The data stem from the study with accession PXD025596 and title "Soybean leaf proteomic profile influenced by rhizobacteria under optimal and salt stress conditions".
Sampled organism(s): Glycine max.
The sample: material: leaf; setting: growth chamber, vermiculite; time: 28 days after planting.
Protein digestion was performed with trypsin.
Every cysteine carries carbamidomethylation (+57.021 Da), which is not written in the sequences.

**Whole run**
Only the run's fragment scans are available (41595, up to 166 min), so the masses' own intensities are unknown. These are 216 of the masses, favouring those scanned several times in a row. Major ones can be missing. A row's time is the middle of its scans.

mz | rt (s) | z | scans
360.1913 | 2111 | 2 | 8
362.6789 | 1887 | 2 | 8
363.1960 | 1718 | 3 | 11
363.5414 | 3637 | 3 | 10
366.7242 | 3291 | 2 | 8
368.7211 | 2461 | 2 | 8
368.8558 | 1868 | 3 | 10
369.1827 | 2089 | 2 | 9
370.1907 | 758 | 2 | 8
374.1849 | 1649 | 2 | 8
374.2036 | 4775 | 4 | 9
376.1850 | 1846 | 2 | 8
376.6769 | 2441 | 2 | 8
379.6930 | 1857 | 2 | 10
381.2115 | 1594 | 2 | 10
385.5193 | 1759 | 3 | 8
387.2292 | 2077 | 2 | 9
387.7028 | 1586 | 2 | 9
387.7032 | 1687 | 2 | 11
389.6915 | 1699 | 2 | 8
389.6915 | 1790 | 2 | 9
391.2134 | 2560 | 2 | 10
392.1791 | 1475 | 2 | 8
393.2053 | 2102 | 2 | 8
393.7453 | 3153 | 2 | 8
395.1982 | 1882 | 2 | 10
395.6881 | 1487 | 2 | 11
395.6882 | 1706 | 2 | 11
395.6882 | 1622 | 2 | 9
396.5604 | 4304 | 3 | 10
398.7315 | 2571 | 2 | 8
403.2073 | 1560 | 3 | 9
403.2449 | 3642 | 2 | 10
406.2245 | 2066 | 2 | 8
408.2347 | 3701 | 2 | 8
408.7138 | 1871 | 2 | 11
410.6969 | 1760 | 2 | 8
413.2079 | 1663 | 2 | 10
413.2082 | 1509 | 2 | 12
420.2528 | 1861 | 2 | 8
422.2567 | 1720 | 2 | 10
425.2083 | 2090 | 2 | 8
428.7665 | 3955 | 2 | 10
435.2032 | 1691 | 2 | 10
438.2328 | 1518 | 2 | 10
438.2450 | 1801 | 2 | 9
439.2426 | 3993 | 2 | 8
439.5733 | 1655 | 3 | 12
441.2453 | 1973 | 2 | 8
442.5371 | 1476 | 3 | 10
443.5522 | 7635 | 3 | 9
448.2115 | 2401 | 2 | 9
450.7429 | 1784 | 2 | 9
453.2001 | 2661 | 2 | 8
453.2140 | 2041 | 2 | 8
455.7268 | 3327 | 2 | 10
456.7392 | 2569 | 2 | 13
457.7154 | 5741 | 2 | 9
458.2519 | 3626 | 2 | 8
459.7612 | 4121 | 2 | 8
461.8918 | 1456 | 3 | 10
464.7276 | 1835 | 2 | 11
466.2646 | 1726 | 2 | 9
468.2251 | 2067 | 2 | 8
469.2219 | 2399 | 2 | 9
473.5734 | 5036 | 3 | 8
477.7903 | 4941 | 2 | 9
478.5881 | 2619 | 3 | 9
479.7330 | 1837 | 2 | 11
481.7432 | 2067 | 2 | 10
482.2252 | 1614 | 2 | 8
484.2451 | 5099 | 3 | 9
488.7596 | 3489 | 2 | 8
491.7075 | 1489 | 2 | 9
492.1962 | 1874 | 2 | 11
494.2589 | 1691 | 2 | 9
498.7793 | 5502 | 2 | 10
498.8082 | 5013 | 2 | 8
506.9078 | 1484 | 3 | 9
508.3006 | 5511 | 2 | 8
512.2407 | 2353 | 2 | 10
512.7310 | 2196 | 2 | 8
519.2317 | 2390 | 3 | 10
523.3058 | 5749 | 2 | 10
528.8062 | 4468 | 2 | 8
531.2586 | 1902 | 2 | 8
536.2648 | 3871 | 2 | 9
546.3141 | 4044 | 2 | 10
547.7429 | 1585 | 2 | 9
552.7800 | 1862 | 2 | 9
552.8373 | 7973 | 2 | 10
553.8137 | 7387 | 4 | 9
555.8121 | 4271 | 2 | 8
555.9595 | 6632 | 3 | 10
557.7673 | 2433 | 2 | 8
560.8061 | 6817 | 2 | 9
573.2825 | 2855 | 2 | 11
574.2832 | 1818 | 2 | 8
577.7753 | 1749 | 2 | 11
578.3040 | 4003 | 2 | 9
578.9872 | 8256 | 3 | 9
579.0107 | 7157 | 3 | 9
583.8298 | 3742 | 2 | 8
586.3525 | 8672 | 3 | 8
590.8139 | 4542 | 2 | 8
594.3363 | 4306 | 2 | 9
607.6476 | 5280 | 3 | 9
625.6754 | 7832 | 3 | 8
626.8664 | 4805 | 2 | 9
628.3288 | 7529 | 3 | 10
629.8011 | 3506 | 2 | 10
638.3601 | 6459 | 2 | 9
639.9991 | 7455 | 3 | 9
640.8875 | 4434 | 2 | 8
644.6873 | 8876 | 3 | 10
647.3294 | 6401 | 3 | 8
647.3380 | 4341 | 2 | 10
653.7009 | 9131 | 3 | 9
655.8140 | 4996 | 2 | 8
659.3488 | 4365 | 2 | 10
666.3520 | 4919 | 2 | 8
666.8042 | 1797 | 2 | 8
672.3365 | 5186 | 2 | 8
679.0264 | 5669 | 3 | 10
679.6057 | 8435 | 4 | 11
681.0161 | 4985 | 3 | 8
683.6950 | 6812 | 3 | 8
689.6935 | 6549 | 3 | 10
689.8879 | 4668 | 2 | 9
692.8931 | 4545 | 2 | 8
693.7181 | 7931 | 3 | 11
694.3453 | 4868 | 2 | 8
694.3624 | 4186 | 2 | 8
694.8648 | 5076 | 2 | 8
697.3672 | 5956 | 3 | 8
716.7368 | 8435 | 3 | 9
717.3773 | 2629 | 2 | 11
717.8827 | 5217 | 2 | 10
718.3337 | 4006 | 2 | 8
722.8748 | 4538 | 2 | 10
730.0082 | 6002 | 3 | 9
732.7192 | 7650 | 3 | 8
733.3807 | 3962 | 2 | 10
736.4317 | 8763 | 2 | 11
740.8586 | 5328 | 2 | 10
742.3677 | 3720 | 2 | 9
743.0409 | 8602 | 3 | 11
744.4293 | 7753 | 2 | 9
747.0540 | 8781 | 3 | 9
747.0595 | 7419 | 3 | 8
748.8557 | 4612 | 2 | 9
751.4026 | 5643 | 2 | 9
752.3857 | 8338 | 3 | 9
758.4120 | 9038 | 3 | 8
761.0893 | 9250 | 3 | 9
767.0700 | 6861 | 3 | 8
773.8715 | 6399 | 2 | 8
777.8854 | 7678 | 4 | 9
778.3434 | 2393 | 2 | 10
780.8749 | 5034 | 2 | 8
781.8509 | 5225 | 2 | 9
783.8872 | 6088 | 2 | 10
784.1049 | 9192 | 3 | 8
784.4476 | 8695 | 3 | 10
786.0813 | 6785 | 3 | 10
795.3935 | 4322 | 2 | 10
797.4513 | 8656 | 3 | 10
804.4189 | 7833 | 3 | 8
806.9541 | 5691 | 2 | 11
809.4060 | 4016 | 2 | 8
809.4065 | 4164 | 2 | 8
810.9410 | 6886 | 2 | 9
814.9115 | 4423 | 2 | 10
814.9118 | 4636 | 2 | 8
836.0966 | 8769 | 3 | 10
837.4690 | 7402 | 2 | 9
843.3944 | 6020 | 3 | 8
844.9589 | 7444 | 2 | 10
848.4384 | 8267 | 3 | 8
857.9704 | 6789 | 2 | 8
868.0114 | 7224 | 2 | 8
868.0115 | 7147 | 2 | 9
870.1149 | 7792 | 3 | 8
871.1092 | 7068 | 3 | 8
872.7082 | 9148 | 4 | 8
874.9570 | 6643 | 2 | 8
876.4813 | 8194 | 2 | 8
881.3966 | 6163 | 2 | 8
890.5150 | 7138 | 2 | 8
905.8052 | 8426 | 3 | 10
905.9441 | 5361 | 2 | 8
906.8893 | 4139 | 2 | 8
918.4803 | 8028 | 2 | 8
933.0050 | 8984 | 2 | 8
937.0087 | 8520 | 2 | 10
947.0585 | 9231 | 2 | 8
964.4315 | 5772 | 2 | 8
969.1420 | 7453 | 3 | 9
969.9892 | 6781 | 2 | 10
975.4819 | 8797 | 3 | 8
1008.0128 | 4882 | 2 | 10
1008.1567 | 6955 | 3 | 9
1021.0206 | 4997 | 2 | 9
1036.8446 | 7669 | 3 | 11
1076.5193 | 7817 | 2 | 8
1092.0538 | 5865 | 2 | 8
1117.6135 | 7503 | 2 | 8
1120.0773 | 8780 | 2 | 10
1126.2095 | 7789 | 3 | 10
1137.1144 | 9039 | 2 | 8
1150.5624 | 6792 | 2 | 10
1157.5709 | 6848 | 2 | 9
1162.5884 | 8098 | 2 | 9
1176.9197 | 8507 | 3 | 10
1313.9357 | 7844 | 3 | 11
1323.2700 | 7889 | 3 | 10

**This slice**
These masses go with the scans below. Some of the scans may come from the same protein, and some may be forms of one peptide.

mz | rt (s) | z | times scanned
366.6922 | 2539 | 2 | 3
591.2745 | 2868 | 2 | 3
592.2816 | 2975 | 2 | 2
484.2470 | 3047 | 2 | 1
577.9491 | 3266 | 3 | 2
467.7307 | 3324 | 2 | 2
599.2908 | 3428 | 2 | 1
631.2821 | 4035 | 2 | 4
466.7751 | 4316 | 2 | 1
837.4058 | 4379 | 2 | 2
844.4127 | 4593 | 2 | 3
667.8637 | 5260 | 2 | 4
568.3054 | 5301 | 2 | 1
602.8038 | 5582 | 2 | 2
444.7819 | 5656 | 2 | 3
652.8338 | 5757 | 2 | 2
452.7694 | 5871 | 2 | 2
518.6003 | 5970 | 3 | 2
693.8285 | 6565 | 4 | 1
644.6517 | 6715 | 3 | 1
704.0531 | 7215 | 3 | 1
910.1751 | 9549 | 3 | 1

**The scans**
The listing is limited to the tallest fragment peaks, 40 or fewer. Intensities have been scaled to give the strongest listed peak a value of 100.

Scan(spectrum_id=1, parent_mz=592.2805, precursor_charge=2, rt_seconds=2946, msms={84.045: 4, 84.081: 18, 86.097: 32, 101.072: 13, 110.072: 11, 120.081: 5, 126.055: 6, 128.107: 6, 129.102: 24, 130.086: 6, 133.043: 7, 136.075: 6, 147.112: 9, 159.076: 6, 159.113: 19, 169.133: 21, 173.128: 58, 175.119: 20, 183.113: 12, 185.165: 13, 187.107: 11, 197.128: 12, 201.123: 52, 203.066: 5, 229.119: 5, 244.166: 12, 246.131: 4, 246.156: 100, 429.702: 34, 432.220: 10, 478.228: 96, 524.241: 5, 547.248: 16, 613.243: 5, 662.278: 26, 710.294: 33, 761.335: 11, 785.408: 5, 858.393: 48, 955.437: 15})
Best match: EVPPVDDADAR, 0.99
Protein: 4-hydroxy-3-methylbut-2-en-1-yl diphosphate synthase (ferredoxin), chloroplastic (LOC100819481, K7LVH5)
Fragment assignments: 175.119 y1, 246.156 y2, 432.220 y4, 547.248 y5, 662.278 y6, 761.335 y7, 858.393 y8, 429.702 y8^2, 955.437 y9, 478.228 y9^2, 229.119 b2, 201.123 a2, 169.133 int VP-CO, 197.128 int VP, 613.243 int PVDDAD, 84.045 imm(E-H2O)

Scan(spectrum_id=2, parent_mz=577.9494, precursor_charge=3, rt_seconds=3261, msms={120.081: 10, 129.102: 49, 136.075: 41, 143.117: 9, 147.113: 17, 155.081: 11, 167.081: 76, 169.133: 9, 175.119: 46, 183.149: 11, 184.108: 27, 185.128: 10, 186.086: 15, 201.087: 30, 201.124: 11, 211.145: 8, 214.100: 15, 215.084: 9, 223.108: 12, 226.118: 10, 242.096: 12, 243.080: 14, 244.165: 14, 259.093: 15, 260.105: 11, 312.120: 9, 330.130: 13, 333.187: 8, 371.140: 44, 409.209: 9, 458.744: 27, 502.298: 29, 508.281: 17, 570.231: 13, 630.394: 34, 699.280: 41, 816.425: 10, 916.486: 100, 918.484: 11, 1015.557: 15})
Best match: QMQAEEVGGGDKEVVR, 0.90
Protein: Magnesium-protoporphyrin IX methyltransferase C-terminal domain-containing protein (LOC100819913, I1KP26)
Fragment assignments: 175.119 y1, 502.298 y4, 630.394 y5, 916.486 y9, 458.744 y9^2, 1015.557 y10, 508.281 y10^2, 260.105 b2, 242.096 b2-H2O, 243.080 b2-NH3, 371.140 b3-NH3, 570.231 b5-H2O, 699.280 b6-H2O, 201.087 int AE, 259.093 int EE, 312.120 int AEE-H2O, 330.130 int AEE

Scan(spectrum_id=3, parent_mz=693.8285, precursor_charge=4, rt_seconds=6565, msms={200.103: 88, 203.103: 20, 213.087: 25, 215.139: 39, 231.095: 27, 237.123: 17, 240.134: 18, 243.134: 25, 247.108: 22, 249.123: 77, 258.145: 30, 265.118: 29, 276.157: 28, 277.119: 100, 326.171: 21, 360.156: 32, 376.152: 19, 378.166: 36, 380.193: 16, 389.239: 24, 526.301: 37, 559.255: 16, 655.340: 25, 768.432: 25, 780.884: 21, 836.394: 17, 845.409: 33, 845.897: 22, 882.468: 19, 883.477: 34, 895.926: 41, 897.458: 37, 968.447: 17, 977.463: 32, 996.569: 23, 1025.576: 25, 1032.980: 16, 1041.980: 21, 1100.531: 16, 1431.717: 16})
Best match: AQFETLEYTEEDYQKELEHIEK, 0.99
Protein: 4-hydroxy-3-methylbut-2-en-1-yl diphosphate synthase (ferredoxin), chloroplastic (LOC100819481, K7LVH5)
Fragment assignments: 276.157 y2, 389.239 y3, 526.301 y4, 655.340 y5, 768.432 y6, 897.458 y7, 1025.576 y8, 1431.717 y11, 780.884 y12^2, 845.409 y13^2, 895.926 y14^2, 977.463 y15^2, 1041.980 y16^2, 200.103 b2, 258.145 y2-H2O, 836.394 y13-H2O^2, 968.447 y15-H2O^2, 1032.980 y16-H2O^2, 559.255 b5-H2O, 215.139 int TL, 237.123 int YT-CO, 243.134 int LE, 247.108 int YT-H2O, 249.123 int FE-CO, 265.118 int YT, 277.119 int FE, 360.156 int FET-H2O, 378.166 int FET, 380.193 int LEH

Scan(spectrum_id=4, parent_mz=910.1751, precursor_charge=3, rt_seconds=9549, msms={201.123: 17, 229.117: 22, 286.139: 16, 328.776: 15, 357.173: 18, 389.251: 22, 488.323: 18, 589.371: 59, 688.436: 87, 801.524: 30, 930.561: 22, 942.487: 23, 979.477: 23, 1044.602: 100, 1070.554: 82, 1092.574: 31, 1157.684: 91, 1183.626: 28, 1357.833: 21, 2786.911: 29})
Best match: TLRDELVDAGLSTSLINELVTVITR, 0.90
Protein: F-box domain-containing protein (GLYMA_06G155700, A0A0R0JSY5)
Fragment assignments: 389.251 y3, 488.323 y4, 589.371 y5, 688.436 y6, 801.524 y7, 930.561 y8, 1044.602 y9, 1157.684 y10, 942.487 b8, 1070.554 b10, 1183.626 b11, 201.123 int LS, 286.139 int VDA

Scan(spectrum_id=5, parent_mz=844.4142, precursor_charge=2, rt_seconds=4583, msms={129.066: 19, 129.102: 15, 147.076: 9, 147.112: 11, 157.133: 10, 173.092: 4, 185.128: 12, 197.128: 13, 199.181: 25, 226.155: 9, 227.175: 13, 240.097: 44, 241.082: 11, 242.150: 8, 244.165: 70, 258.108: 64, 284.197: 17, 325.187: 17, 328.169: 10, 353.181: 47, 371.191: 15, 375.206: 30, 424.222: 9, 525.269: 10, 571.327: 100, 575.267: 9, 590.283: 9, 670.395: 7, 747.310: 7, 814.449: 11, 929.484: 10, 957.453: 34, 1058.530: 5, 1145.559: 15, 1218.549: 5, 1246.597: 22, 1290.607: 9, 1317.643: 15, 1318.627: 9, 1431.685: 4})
Best match: EQLATSEDGSVPVMPK, 0.99
Protein: a variant or close relative of Magnesium-protoporphyrin IX methyltransferase C-terminal domain-containing protein (LOC100819913, I1KP26)
Fragment assignments: 147.112 y1, 244.165 y2, 375.206 y3, 571.327 y5, 670.395 y6, 814.449 y8, 929.484 y9, 1145.559 y11, 1246.597 y12, 1317.643 y13, 258.108 b2, 371.191 b3, 129.102 y1-H2O, 226.155 y2-H2O, 240.097 b2-H2O, 241.082 b2-NH3, 353.181 b3-H2O, 424.222 b4-H2O, 525.269 b5-H2O, 157.133 int LA-CO, 173.092 int AT, 185.128 int LA, 197.128 int VP, 242.150 int QL, 328.169 int PVM

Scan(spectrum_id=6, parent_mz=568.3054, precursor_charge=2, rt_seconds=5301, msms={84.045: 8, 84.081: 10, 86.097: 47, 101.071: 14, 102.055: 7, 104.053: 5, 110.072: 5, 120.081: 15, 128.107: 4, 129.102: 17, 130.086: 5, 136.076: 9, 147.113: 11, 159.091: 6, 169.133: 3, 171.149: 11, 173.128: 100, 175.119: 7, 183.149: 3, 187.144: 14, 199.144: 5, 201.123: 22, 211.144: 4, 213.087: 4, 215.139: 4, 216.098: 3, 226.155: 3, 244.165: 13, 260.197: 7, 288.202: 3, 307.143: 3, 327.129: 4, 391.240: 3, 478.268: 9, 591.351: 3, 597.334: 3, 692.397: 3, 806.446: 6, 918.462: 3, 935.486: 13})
Best match: TVENTLSMLK, 0.99
Protein: Magnesium-protoporphyrin IX methyltransferase C-terminal domain-containing protein (LOC100819913, I1KP26)
Fragment assignments: 147.113 y1, 260.197 y2, 391.240 y3, 478.268 y4, 591.351 y5, 692.397 y6, 806.446 y7, 935.486 y8, 201.123 b2, 129.102 y1-H2O, 130.086 y1-NH3, 918.462 y8-NH3, 173.128 a2, 187.144 int TL-CO, 215.139 int TL, 216.098 int NT, 84.045 imm(E-H2O), 84.081 imm(K-NH3), 86.097 imm(L/I), 102.055 imm(E), 104.053 imm(M)

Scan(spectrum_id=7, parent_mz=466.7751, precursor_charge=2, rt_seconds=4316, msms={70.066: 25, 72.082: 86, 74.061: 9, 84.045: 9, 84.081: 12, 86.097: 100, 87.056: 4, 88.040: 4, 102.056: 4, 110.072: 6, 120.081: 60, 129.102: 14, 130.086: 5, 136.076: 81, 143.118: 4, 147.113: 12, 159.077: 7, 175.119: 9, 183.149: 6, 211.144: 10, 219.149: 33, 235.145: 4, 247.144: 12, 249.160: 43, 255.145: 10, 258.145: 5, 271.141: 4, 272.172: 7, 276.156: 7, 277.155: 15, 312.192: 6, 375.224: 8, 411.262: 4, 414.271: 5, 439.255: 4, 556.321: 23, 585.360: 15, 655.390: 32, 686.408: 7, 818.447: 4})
Best match: VFTPLVEK, 0.99
Protein: 4-hydroxy-3-methylbut-2-en-1-yl diphosphate synthase (ferredoxin), chloroplastic (LOC100819481, K7LVH5)
Fragment assignments: 147.113 y1, 276.156 y2, 375.224 y3, 585.360 y5, 686.408 y6, 247.144 b2, 129.102 y1-H2O, 130.086 y1-NH3, 258.145 y2-H2O, 219.149 a2, 183.149 int PL-CO, 211.144 int PL, 312.192 int TPL, 411.262 int TPLV, 439.255 int PLVE, 70.066 imm(P), 72.082 imm(V), 74.061 imm(T), 84.045 imm(E-H2O), 84.081 imm(K-NH3), 86.097 imm(L/I), 102.056 imm(E), 120.081 imm(F)

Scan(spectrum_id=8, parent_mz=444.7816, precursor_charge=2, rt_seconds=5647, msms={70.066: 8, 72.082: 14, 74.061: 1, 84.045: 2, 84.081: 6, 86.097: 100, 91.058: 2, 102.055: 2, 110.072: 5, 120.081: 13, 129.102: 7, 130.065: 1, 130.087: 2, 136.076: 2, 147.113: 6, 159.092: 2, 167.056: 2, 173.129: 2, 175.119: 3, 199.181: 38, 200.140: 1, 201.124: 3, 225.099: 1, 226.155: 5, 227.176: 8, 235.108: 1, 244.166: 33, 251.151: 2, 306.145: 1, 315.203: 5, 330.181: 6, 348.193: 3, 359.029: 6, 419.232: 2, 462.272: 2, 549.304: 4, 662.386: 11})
Best match: LILSFAPK, 0.99
Protein: Magnesium-protoporphyrin IX methyltransferase C-terminal domain-containing protein (LOC100819913, I1KP26)
Fragment assignments: 147.113 y1, 244.166 y2, 315.203 y3, 462.272 y4, 549.304 y5, 662.386 y6, 227.176 b2, 129.102 y1-H2O, 130.087 y1-NH3, 226.155 y2-H2O, 199.181 a2, 173.129 int LS-CO, 201.124 int LS, 235.108 int SF, 306.145 int SFA, 330.181 int LSF-H2O, 348.193 int LSF, 419.232 int LSFA, 70.066 imm(P), 84.081 imm(K-NH3), 86.097 imm(L/I), 120.081 imm(F)

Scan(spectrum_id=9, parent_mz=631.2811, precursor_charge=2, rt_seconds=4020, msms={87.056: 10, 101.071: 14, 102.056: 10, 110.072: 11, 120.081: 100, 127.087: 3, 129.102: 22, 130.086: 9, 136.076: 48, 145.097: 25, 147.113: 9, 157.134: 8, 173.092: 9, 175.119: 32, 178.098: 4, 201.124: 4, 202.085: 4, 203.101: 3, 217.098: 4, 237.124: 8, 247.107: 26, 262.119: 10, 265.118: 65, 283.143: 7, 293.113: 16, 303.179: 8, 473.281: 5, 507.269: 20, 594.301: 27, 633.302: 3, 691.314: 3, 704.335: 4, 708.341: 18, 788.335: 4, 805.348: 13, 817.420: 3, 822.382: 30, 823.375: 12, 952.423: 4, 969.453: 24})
Best match: EYFNNSGFQR, 0.99
Protein: Magnesium-protoporphyrin IX methyltransferase C-terminal domain-containing protein (LOC100819913, I1KP26)
Fragment assignments: 175.119 y1, 303.179 y2, 507.269 y4, 594.301 y5, 708.341 y6, 822.382 y7, 969.453 y8, 293.113 b2, 691.314 y6-NH3, 805.348 y7-NH3, 952.423 y8-NH3, 102.056 a1, 265.118 a2, 262.119 int FN, 87.056 imm(N), 101.071 imm(Q), 120.081 imm(F), 136.076 imm(Y)

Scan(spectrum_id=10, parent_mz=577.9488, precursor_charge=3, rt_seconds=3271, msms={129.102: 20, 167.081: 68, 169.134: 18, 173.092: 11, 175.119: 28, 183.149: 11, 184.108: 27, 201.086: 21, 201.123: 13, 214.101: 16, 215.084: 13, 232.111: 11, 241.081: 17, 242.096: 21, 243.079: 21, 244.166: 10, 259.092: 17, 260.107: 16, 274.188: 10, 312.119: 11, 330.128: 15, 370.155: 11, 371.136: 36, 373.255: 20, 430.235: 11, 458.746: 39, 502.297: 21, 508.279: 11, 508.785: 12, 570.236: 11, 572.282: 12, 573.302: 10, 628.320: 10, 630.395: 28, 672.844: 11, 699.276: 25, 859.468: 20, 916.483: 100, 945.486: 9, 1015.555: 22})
Same precursor as scan 2 and at about the same time. Recurring here: scan 2's b2, y1, y4, y5, y9, y9^2, y10 and y10^2.
Best match: QMQAEEVGGGDKEVVR, 0.99
Protein: Magnesium-protoporphyrin IX methyltransferase C-terminal domain-containing protein (LOC100819913, I1KP26)
Fragment assignments: 175.119 y1, 274.188 y2, 373.255 y3, 502.297 y4, 630.395 y5, 859.468 y8, 430.235 y8^2, 916.483 y9, 458.746 y9^2, 1015.555 y10, 508.279 y10^2, 672.844 y13^2, 260.107 b2, 628.320 y12-H2O^2, 242.096 b2-H2O, 243.079 b2-NH3, 370.155 b3-H2O, 371.136 b3-NH3, 570.236 b5-H2O, 699.276 b6-H2O, 232.111 a2, 572.282 precursor-NH3^3, 173.092 int AE-CO, 201.086 int AE, 241.081 int EE-H2O, 259.092 int EE, 312.119 int AEE-H2O, 330.128 int AEE, 508.785 y10^2 13C

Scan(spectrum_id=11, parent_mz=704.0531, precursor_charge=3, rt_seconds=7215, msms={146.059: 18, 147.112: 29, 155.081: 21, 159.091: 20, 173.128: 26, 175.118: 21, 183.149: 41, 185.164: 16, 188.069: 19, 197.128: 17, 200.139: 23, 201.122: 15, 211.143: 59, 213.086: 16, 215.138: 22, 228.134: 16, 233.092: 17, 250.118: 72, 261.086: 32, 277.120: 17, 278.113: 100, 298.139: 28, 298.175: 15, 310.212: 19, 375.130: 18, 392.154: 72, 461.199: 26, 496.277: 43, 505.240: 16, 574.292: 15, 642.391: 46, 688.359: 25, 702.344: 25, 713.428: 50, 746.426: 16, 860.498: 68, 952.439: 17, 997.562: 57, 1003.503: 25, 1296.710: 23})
Best match: NYNIPLVADIHFAPSVALR, 0.99
Protein: 4-hydroxy-3-methylbut-2-en-1-yl diphosphate synthase (ferredoxin), chloroplastic (LOC100819481, K7LVH5)
Fragment assignments: 175.118 y1, 642.391 y6, 713.428 y7, 860.498 y8, 997.562 y9, 1296.710 y12, 278.113 b2, 392.154 b3, 505.240 b4, 261.086 b2-NH3, 375.130 b3-NH3, 250.118 a2, 183.149 int IP-CO, 200.139 int NI-CO, 211.143 int IP, 228.134 int NI, 310.212 int PLV, 496.277 int PLVAD

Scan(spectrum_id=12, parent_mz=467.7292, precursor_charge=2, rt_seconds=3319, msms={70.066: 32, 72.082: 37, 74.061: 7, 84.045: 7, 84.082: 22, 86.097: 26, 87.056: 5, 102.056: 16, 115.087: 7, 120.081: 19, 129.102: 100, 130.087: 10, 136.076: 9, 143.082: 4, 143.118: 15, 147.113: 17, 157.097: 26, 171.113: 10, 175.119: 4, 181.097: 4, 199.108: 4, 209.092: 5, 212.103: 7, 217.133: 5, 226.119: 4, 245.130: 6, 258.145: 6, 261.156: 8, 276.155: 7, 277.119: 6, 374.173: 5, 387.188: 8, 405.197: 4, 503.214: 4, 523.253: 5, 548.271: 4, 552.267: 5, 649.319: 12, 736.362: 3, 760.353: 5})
Best match: GVEPFEEK, 0.99
Protein: 4-hydroxy-3-methylbut-2-en-1-yl diphosphate synthase (ferredoxin), chloroplastic (LOC100819481, K7LVH5)
Fragment assignments: 147.113 y1, 276.155 y2, 405.197 y3, 552.267 y4, 649.319 y5, 157.097 b2, 130.087 y1-NH3, 387.188 y3-H2O, 760.353 y6-H2O, 129.102 a2, 258.145 a3, 217.133 int PF-CO, 245.130 int PF, 277.119 int FE, 374.173 int EPF, 503.214 int EPFE, 70.066 imm(P), 72.082 imm(V), 84.045 imm(E-H2O), 84.082 imm(K-NH3), 102.056 imm(E), 120.081 imm(F)

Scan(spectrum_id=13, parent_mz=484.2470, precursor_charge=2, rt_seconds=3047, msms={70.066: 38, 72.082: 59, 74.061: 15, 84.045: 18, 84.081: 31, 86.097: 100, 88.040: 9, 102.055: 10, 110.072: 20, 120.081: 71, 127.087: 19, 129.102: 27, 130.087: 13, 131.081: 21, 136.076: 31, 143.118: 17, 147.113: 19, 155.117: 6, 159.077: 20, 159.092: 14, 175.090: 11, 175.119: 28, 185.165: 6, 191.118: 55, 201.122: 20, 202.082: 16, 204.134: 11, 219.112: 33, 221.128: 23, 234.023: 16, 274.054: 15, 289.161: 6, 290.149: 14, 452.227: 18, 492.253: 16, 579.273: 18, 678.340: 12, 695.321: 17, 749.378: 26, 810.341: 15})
Best match: AFAVTSESR, 0.98
Protein: Multiple inositol polyphosphate phosphatase 1 (LOC100815749, I1K1W1)
Fragment assignments: 175.119 y1, 579.273 y5, 678.340 y6, 749.378 y7, 219.112 b2, 290.149 b3, 191.118 a2, 72.082 imm(V), 74.061 imm(T), 84.045 imm(E-H2O), 102.055 imm(E), 120.081 imm(F)

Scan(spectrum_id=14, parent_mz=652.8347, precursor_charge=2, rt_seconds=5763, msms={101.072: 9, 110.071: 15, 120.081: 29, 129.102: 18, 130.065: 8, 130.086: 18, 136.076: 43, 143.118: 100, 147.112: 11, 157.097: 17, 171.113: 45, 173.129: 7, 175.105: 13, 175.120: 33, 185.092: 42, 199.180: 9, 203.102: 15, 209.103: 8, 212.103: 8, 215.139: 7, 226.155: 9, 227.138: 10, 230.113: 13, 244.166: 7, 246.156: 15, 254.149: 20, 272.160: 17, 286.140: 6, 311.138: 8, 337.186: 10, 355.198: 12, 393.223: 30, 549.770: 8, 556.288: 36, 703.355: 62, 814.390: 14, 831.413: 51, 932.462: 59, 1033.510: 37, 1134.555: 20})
Best match: GLTTTQFYFAR, 0.99
Protein: Magnesium-protoporphyrin IX methyltransferase C-terminal domain-containing protein (LOC100819913, I1KP26)
Fragment assignments: 175.120 y1, 246.156 y2, 393.223 y3, 556.288 y4, 703.355 y5, 831.413 y6, 932.462 y7, 1033.510 y8, 1134.555 y9, 171.113 b2, 272.160 b3, 814.390 y6-NH3, 254.149 b3-H2O, 355.198 b4-H2O, 143.118 a2, 244.166 a3, 185.092 int TT-H2O, 203.102 int TT, 212.103 int TQ-H2O, 215.139 int LT, 230.113 int TQ, 311.138 int FY, 101.072 imm(Q), 120.081 imm(F), 136.076 imm(Y)

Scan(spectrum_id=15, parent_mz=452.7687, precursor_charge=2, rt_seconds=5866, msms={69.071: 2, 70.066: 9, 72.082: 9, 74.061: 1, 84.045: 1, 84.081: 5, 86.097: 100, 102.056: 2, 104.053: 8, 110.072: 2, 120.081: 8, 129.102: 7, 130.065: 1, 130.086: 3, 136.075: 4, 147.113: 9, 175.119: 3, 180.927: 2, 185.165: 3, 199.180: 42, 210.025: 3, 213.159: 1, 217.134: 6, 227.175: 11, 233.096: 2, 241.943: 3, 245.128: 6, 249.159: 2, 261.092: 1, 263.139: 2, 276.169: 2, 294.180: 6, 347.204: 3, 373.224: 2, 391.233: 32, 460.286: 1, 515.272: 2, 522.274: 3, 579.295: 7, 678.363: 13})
Best match: LIVGMPFK, 0.99
Protein: 4-hydroxy-3-methylbut-2-en-1-yl diphosphate synthase (ferredoxin), chloroplastic (LOC100819481, K7LVH5)
Fragment assignments: 147.113 y1, 294.180 y2, 391.233 y3, 522.274 y4, 579.295 y5, 678.363 y6, 227.175 b2, 129.102 y1-H2O, 130.086 y1-NH3, 276.169 y2-H2O, 373.224 y3-H2O, 199.180 a2, 185.165 int IV-CO, 213.159 int IV, 217.134 int PF-CO, 245.128 int PF, 70.066 imm(P), 72.082 imm(V), 84.081 imm(K-NH3), 86.097 imm(L/I), 104.053 imm(M), 120.081 imm(F)

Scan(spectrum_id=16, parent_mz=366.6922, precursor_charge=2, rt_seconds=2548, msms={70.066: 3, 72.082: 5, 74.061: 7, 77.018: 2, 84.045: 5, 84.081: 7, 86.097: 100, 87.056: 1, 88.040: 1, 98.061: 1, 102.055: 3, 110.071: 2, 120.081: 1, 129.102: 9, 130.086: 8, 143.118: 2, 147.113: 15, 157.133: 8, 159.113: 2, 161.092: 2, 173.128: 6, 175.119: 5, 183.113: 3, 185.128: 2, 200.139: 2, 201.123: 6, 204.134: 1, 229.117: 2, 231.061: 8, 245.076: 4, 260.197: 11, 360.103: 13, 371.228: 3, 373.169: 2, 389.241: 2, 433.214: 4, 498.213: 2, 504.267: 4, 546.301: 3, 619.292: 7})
Best match: LGSLDDL, 0.15; or IGSLDDL, 0.15
Protein: Protein kinase domain-containing protein (GLYMA_05G030100, A0A368UL88), if the peptide is right
Fragment assignments under the best match: 619.292 y6, 371.228 b4, 229.117 y2-H2O, 143.118 a2, 173.128 int SL-CO, 183.113 int SL-H2O, 201.123 int SL, 231.061 int DD, 373.169 int GSLD, 86.097 imm(L/I), 88.040 imm(D)

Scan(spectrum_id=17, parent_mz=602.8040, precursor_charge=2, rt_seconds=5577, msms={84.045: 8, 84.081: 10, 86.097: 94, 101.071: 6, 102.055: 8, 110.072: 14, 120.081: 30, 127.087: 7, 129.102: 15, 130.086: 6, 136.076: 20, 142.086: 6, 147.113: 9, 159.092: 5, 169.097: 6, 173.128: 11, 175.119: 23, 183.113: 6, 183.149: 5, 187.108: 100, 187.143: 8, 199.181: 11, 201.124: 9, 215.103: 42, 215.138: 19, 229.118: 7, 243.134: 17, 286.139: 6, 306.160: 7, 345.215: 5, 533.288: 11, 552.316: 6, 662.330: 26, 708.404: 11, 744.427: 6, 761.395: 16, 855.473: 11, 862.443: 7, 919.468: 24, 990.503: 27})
Best match: DVAGTVEQVMR, 0.99
Protein: 4-hydroxy-3-methylbut-2-en-1-yl diphosphate synthase (ferredoxin), chloroplastic (LOC100819481, K7LVH5)
Fragment assignments: 175.119 y1, 306.160 y2, 533.288 y4, 662.330 y5, 761.395 y6, 862.443 y7, 919.468 y8, 990.503 y9, 215.103 b2, 286.139 b3, 187.108 a2, 173.128 int TV-CO, 183.113 int TV-H2O, 201.124 int TV, 229.118 int VE, 84.045 imm(E-H2O), 101.071 imm(Q), 102.055 imm(E)

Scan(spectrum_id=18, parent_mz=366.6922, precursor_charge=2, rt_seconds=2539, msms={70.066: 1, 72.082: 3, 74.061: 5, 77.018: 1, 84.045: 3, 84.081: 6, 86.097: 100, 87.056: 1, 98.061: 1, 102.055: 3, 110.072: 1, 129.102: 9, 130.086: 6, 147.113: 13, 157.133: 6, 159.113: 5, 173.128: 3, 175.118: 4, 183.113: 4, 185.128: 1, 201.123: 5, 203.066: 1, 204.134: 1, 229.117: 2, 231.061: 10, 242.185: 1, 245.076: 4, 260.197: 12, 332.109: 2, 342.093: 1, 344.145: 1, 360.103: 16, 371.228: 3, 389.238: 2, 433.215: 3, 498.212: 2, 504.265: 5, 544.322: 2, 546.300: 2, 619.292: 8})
Best match: LGSLDDL, 0.15; or IGSLDDL, 0.15
Protein: Protein kinase domain-containing protein (GLYMA_05G030100, A0A368UL88), if the peptide is right
Fragment assignments under the best match: 619.292 y6, 371.228 b4, 229.117 y2-H2O, 344.145 y3-H2O, 173.128 int SL-CO, 183.113 int SL-H2O, 201.123 int SL, 203.066 int DD-CO, 231.061 int DD, 86.097 imm(L/I)

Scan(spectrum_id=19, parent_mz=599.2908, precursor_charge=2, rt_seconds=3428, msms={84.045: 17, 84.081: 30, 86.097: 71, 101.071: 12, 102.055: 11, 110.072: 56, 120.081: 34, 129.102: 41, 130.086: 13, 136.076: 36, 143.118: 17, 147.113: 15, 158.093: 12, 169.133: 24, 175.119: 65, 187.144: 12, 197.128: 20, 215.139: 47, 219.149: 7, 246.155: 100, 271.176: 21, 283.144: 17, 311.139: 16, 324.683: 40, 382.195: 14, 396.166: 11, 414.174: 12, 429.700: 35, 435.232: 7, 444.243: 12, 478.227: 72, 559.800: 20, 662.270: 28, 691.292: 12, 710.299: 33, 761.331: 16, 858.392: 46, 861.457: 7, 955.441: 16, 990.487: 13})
Best match: ELPPVDDADAR, 0.99
Protein: a variant or close relative of 4-hydroxy-3-methylbut-2-en-1-yl diphosphate synthase (ferredoxin), chloroplastic (LOC100819481, K7LVH5)
Fragment assignments: 175.119 y1, 246.155 y2, 662.270 y6, 761.331 y7, 858.392 y8, 429.700 y8^2, 955.441 y9, 478.227 y9^2, 158.093 y1-NH3, 102.055 a1, 215.139 a2, 169.133 int PV-CO, 197.128 int PV, 84.045 imm(E-H2O), 86.097 imm(L/I)

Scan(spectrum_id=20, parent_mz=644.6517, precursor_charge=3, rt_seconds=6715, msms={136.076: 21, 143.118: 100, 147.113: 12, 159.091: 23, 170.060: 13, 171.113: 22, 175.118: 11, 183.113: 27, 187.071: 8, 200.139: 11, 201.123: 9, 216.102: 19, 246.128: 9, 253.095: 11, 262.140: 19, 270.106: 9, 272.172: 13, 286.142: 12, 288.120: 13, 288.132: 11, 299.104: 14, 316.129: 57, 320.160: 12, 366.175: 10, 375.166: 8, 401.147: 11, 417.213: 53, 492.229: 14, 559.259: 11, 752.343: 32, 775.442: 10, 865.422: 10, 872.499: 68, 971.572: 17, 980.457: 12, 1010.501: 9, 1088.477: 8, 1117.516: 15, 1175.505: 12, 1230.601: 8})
Best match: GIDATMLLHDLPYTEDK, 0.99
Protein: 4-hydroxy-3-methylbut-2-en-1-yl diphosphate synthase (ferredoxin), chloroplastic (LOC100819481, K7LVH5)
Fragment assignments: 147.113 y1, 262.140 y2, 492.229 y4, 752.343 y6, 865.422 y7, 980.457 y8, 1117.516 y9, 559.259 y9^2, 1230.601 y10, 171.113 b2, 286.142 b3, 143.118 a2, 270.106 int DAT-H2O, 288.120 int DAT, 366.175 int LHD, 417.213 int ATML, 136.076 imm(Y)

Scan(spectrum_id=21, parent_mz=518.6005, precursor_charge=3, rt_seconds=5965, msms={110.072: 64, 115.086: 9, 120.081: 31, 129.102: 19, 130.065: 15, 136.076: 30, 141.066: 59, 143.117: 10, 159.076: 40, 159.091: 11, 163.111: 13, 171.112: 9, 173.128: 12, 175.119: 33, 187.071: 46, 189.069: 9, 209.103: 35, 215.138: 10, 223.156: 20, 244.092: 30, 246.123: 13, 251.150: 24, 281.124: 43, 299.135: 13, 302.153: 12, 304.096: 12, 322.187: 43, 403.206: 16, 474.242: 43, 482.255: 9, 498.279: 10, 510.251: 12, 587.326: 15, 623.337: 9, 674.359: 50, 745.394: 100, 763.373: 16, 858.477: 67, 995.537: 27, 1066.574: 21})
Best match: ADGMIAHLASLANNR, 0.99
Protein: a variant or close relative of Magnesium-protoporphyrin IX methyltransferase C-terminal domain-containing protein (LOC100819913, I1KP26)
Fragment assignments: 175.119 y1, 403.206 y3, 474.242 y4, 587.326 y5, 674.359 y6, 745.394 y7, 858.477 y8, 995.537 y9, 1066.574 y10, 187.071 b2, 244.092 b3, 159.076 a2, 189.069 int GM, 209.103 int AH, 223.156 int HL-CO, 251.150 int HL, 302.153 int GMI, 304.096 int DGM, 322.187 int IAH, 110.072 imm(H)

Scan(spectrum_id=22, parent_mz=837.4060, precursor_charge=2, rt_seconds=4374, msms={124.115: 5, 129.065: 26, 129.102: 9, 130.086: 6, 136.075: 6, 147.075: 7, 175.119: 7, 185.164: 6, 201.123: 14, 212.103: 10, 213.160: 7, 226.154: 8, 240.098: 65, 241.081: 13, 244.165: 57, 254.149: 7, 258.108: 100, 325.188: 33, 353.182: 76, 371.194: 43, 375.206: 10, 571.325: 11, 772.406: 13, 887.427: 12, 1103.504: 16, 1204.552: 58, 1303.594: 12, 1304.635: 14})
Best match: EQLVTSEDGSGPVMPK, 0.99
Protein: Magnesium-protoporphyrin IX methyltransferase C-terminal domain-containing protein (LOC100819913, I1KP26)
Fragment assignments: 244.165 y2, 375.206 y3, 571.325 y5, 772.406 y8, 887.427 y9, 1204.552 y12, 258.108 b2, 371.194 b3, 1103.504 b11, 129.102 y1-H2O, 130.086 y1-NH3, 226.154 y2-H2O, 240.098 b2-H2O, 241.081 b2-NH3, 353.182 b3-H2O, 185.164 int LV-CO, 201.123 int VT, 213.160 int LV, 254.149 int GPV

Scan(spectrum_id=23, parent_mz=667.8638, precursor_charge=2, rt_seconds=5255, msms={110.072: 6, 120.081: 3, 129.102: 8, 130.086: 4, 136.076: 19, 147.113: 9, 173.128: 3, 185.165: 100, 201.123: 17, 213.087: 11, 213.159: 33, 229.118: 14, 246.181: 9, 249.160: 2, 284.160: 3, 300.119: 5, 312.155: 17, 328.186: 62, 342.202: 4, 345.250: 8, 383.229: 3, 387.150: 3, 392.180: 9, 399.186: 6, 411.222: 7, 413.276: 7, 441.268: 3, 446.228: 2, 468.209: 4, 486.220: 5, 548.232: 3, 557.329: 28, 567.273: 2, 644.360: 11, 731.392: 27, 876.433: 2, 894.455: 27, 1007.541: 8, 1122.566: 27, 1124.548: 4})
Best match: VIDLYSSPDVVK, 0.99
Protein: Small ribosomal subunit protein uS10 domain-containing protein (LOC100500017, I1M7C7)
Fragment assignments: 147.113 y1, 246.181 y2, 345.250 y3, 557.329 y5, 644.360 y6, 731.392 y7, 894.455 y8, 1007.541 y9, 1122.566 y10, 213.159 b2, 328.186 b3, 441.268 b4, 129.102 y1-H2O, 130.086 y1-NH3, 185.165 a2, 413.276 a4, 201.123 int ID-CO, 213.087 int PD, 229.118 int ID, 300.119 int SPD, 312.155 int PDV, 342.202 int IDL, 387.150 int SSPD, 392.180 int DLY, 399.186 int SPDV, 411.222 int PDVV, 136.076 imm(Y)

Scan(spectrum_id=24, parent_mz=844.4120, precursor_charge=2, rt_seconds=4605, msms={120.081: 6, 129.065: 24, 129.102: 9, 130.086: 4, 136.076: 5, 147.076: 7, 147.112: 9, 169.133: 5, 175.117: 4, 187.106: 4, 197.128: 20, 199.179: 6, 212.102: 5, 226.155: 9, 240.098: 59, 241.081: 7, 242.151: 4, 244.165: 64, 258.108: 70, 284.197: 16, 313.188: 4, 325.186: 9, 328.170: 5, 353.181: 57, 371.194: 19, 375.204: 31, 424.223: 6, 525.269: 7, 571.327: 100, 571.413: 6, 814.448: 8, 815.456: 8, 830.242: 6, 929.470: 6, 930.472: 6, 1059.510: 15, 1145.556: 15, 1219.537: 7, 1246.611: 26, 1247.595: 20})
Same precursor as scan 5 and at about the same time. Recurring here: scan 5's y1, y2, y3, y5, y8, y9, y11 and y12.
Best match: EQLATSEDGSVPVMPK, 0.99
Protein: a variant or close relative of Magnesium-protoporphyrin IX methyltransferase C-terminal domain-containing protein (LOC100819913, I1KP26)
Fragment assignments: 147.112 y1, 244.165 y2, 375.204 y3, 571.327 y5, 814.448 y8, 929.470 y9, 1145.556 y11, 1246.611 y12, 258.108 b2, 371.194 b3, 129.102 y1-H2O, 130.086 y1-NH3, 226.155 y2-H2O, 240.098 b2-H2O, 241.081 b2-NH3, 353.181 b3-H2O, 424.223 b4-H2O, 525.269 b5-H2O, 169.133 int VP-CO, 187.106 int SV, 197.128 int VP, 242.151 int QL, 313.188 int QLA, 328.170 int PVM, 815.456 y8 13C, 930.472 y9 13C

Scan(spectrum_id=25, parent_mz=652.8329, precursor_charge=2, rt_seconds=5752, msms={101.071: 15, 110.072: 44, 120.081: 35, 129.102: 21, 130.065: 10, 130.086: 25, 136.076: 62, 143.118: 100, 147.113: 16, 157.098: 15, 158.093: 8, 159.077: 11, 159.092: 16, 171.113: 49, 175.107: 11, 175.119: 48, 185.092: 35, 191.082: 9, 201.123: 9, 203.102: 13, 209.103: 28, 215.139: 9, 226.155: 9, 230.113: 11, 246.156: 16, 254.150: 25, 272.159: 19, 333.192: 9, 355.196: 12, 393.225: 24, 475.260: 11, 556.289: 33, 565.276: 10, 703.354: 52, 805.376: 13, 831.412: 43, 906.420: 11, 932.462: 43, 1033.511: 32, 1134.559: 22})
The same precursor as scan 14 and at about the same time. Recurring here: scan 14's y2, y3, y4, y5, y6, y7, y8 and y9.
Best match: GLTTTQFYFAR, 0.99
Protein: Magnesium-protoporphyrin IX methyltransferase C-terminal domain-containing protein (LOC100819913, I1KP26)
Fragment assignments: 175.119 y1, 246.156 y2, 393.225 y3, 556.289 y4, 703.354 y5, 831.412 y6, 932.462 y7, 1033.511 y8, 1134.559 y9, 171.113 b2, 272.159 b3, 158.093 y1-NH3, 254.150 b3-H2O, 355.196 b4-H2O, 143.118 a2, 175.107 int TT-CO, 185.092 int TT-H2O, 203.102 int TT, 215.139 int LT, 230.113 int TQ, 101.071 imm(Q), 120.081 imm(F), 136.076 imm(Y)

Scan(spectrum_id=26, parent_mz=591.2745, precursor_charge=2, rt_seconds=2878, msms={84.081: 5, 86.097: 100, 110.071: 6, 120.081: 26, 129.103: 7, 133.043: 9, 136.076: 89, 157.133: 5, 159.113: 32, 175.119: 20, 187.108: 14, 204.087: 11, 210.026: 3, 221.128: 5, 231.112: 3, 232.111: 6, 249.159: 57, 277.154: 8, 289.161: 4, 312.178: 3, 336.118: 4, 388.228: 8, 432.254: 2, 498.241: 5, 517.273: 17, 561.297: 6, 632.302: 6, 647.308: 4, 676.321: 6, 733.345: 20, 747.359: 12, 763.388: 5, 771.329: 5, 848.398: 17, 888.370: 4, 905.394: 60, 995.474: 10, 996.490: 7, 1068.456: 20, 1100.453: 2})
Best match: IYGDTDEVNR, 0.99
Protein: Magnesium-protoporphyrin IX methyltransferase C-terminal domain-containing protein (LOC100819913, I1KP26)
Fragment assignments: 175.119 y1, 289.161 y2, 388.228 y3, 517.273 y4, 632.302 y5, 733.345 y6, 905.394 y8, 1068.456 y9, 277.154 b2, 888.370 y8-NH3, 249.159 a2, 336.118 int YGD, 86.097 imm(L/I), 136.076 imm(Y)

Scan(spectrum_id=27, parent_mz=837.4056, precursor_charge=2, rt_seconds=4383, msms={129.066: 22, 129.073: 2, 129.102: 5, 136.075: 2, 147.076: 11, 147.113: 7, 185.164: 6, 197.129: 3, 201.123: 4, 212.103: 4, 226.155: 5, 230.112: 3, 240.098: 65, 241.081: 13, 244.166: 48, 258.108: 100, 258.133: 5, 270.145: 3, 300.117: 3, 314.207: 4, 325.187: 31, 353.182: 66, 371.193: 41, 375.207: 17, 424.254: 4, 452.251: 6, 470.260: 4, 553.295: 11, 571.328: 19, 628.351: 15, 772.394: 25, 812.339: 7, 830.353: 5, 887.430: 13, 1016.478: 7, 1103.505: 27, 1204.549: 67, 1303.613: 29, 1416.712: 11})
Same precursor as scan 22 and at about the same time. Recurring here: that scan's b3, b11, y2, y3, y5, y8, y9 and y12.
Best match: EQLVTSEDGSGPVMPK, 0.99
Protein: Magnesium-protoporphyrin IX methyltransferase C-terminal domain-containing protein (LOC100819913, I1KP26)
Fragment assignments: 147.113 y1, 244.166 y2, 375.207 y3, 571.328 y5, 628.351 y6, 772.394 y8, 887.430 y9, 1016.478 y10, 1204.549 y12, 1303.613 y13, 1416.712 y14, 258.108 b2, 371.193 b3, 470.260 b4, 1103.505 b11, 129.102 y1-H2O, 226.155 y2-H2O, 240.098 b2-H2O, 241.081 b2-NH3, 353.182 b3-H2O, 452.251 b4-H2O, 553.295 b5-H2O, 230.112 a2, 197.129 int PV, 201.123 int VT, 314.207 int LVT

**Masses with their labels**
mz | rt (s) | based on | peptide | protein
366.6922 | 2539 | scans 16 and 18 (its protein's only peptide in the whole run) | LGSLDDL (only a guess) | Protein kinase domain-containing protein (A0A368UL88), if the peptide is right (rests on one peptide)
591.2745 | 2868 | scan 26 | IYGDTDEVNR | Magnesium-protoporphyrin IX methyltransferase C-terminal domain-containing protein (I1KP26)
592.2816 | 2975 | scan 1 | EVPPVDDADAR | 4-hydroxy-3-methylbut-2-en-1-yl diphosphate synthase (ferredoxin), chloroplastic (K7LVH5)
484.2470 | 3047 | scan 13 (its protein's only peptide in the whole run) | AFAVTSESR | Multiple inositol polyphosphate phosphatase 1 (I1K1W1) (rests on one peptide)
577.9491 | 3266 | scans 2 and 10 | QMQAEEVGGGDKEVVR | Magnesium-protoporphyrin IX methyltransferase C-terminal domain-containing protein (I1KP26)
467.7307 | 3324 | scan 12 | GVEPFEEK | 4-hydroxy-3-methylbut-2-en-1-yl diphosphate synthase (ferredoxin), chloroplastic (K7LVH5)
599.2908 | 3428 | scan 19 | ELPPVDDADAR | a variant or close relative of 4-hydroxy-3-methylbut-2-en-1-yl diphosphate synthase (ferredoxin), chloroplastic (K7LVH5)
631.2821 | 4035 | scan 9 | EYFNNSGFQR | Magnesium-protoporphyrin IX methyltransferase C-terminal domain-containing protein (I1KP26)
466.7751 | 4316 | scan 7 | VFTPLVEK | 4-hydroxy-3-methylbut-2-en-1-yl diphosphate synthase (ferredoxin), chloroplastic (K7LVH5)
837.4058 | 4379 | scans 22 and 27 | EQLVTSEDGSGPVMPK | Magnesium-protoporphyrin IX methyltransferase C-terminal domain-containing protein (I1KP26)
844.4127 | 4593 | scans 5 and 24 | EQLATSEDGSVPVMPK | a variant or close relative of Magnesium-protoporphyrin IX methyltransferase C-terminal domain-containing protein (I1KP26)
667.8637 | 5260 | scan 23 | VIDLYSSPDVVK | Small ribosomal subunit protein uS10 domain-containing protein (I1M7C7)
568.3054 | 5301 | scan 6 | TVENTLSMLK | Magnesium-protoporphyrin IX methyltransferase C-terminal domain-containing protein (I1KP26)
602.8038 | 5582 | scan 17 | DVAGTVEQVMR | 4-hydroxy-3-methylbut-2-en-1-yl diphosphate synthase (ferredoxin), chloroplastic (K7LVH5)
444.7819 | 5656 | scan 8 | LILSFAPK | Magnesium-protoporphyrin IX methyltransferase C-terminal domain-containing protein (I1KP26)
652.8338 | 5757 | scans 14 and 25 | GLTTTQFYFAR | Magnesium-protoporphyrin IX methyltransferase C-terminal domain-containing protein (I1KP26)
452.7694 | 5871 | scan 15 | LIVGMPFK | 4-hydroxy-3-methylbut-2-en-1-yl diphosphate synthase (ferredoxin), chloroplastic (K7LVH5)
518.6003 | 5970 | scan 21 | ADGMIAHLASLANNR | a variant or close relative of Magnesium-protoporphyrin IX methyltransferase C-terminal domain-containing protein (I1KP26)
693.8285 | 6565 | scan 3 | AQFETLEYTEEDYQKELEHIEK | 4-hydroxy-3-methylbut-2-en-1-yl diphosphate synthase (ferredoxin), chloroplastic (K7LVH5)
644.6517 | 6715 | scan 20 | GIDATMLLHDLPYTEDK | 4-hydroxy-3-methylbut-2-en-1-yl diphosphate synthase (ferredoxin), chloroplastic (K7LVH5)
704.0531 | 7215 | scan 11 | NYNIPLVADIHFAPSVALR | 4-hydroxy-3-methylbut-2-en-1-yl diphosphate synthase (ferredoxin), chloroplastic (K7LVH5)
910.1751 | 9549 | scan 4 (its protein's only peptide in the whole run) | TLRDELVDAGLSTSLINELVTVITR | F-box domain-containing protein (A0A0R0JSY5) (rests on one peptide)

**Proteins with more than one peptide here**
- Scans 1, 3, 7, 11, 12, 15, 17, 19 and 20: 9 peptides of 4-hydroxy-3-methylbut-2-en-1-yl diphosphate synthase (ferredoxin), chloroplastic (LOC100819481, K7LVH5) or of its close relatives.
- Scans 2, 5, 6, 8, 9, 10, 14, 21, 22, 24, 25, 26 and 27: 9 peptides of Magnesium-protoporphyrin IX methyltransferase C-terminal domain-containing protein (LOC100819913, I1KP26) or of its close relatives.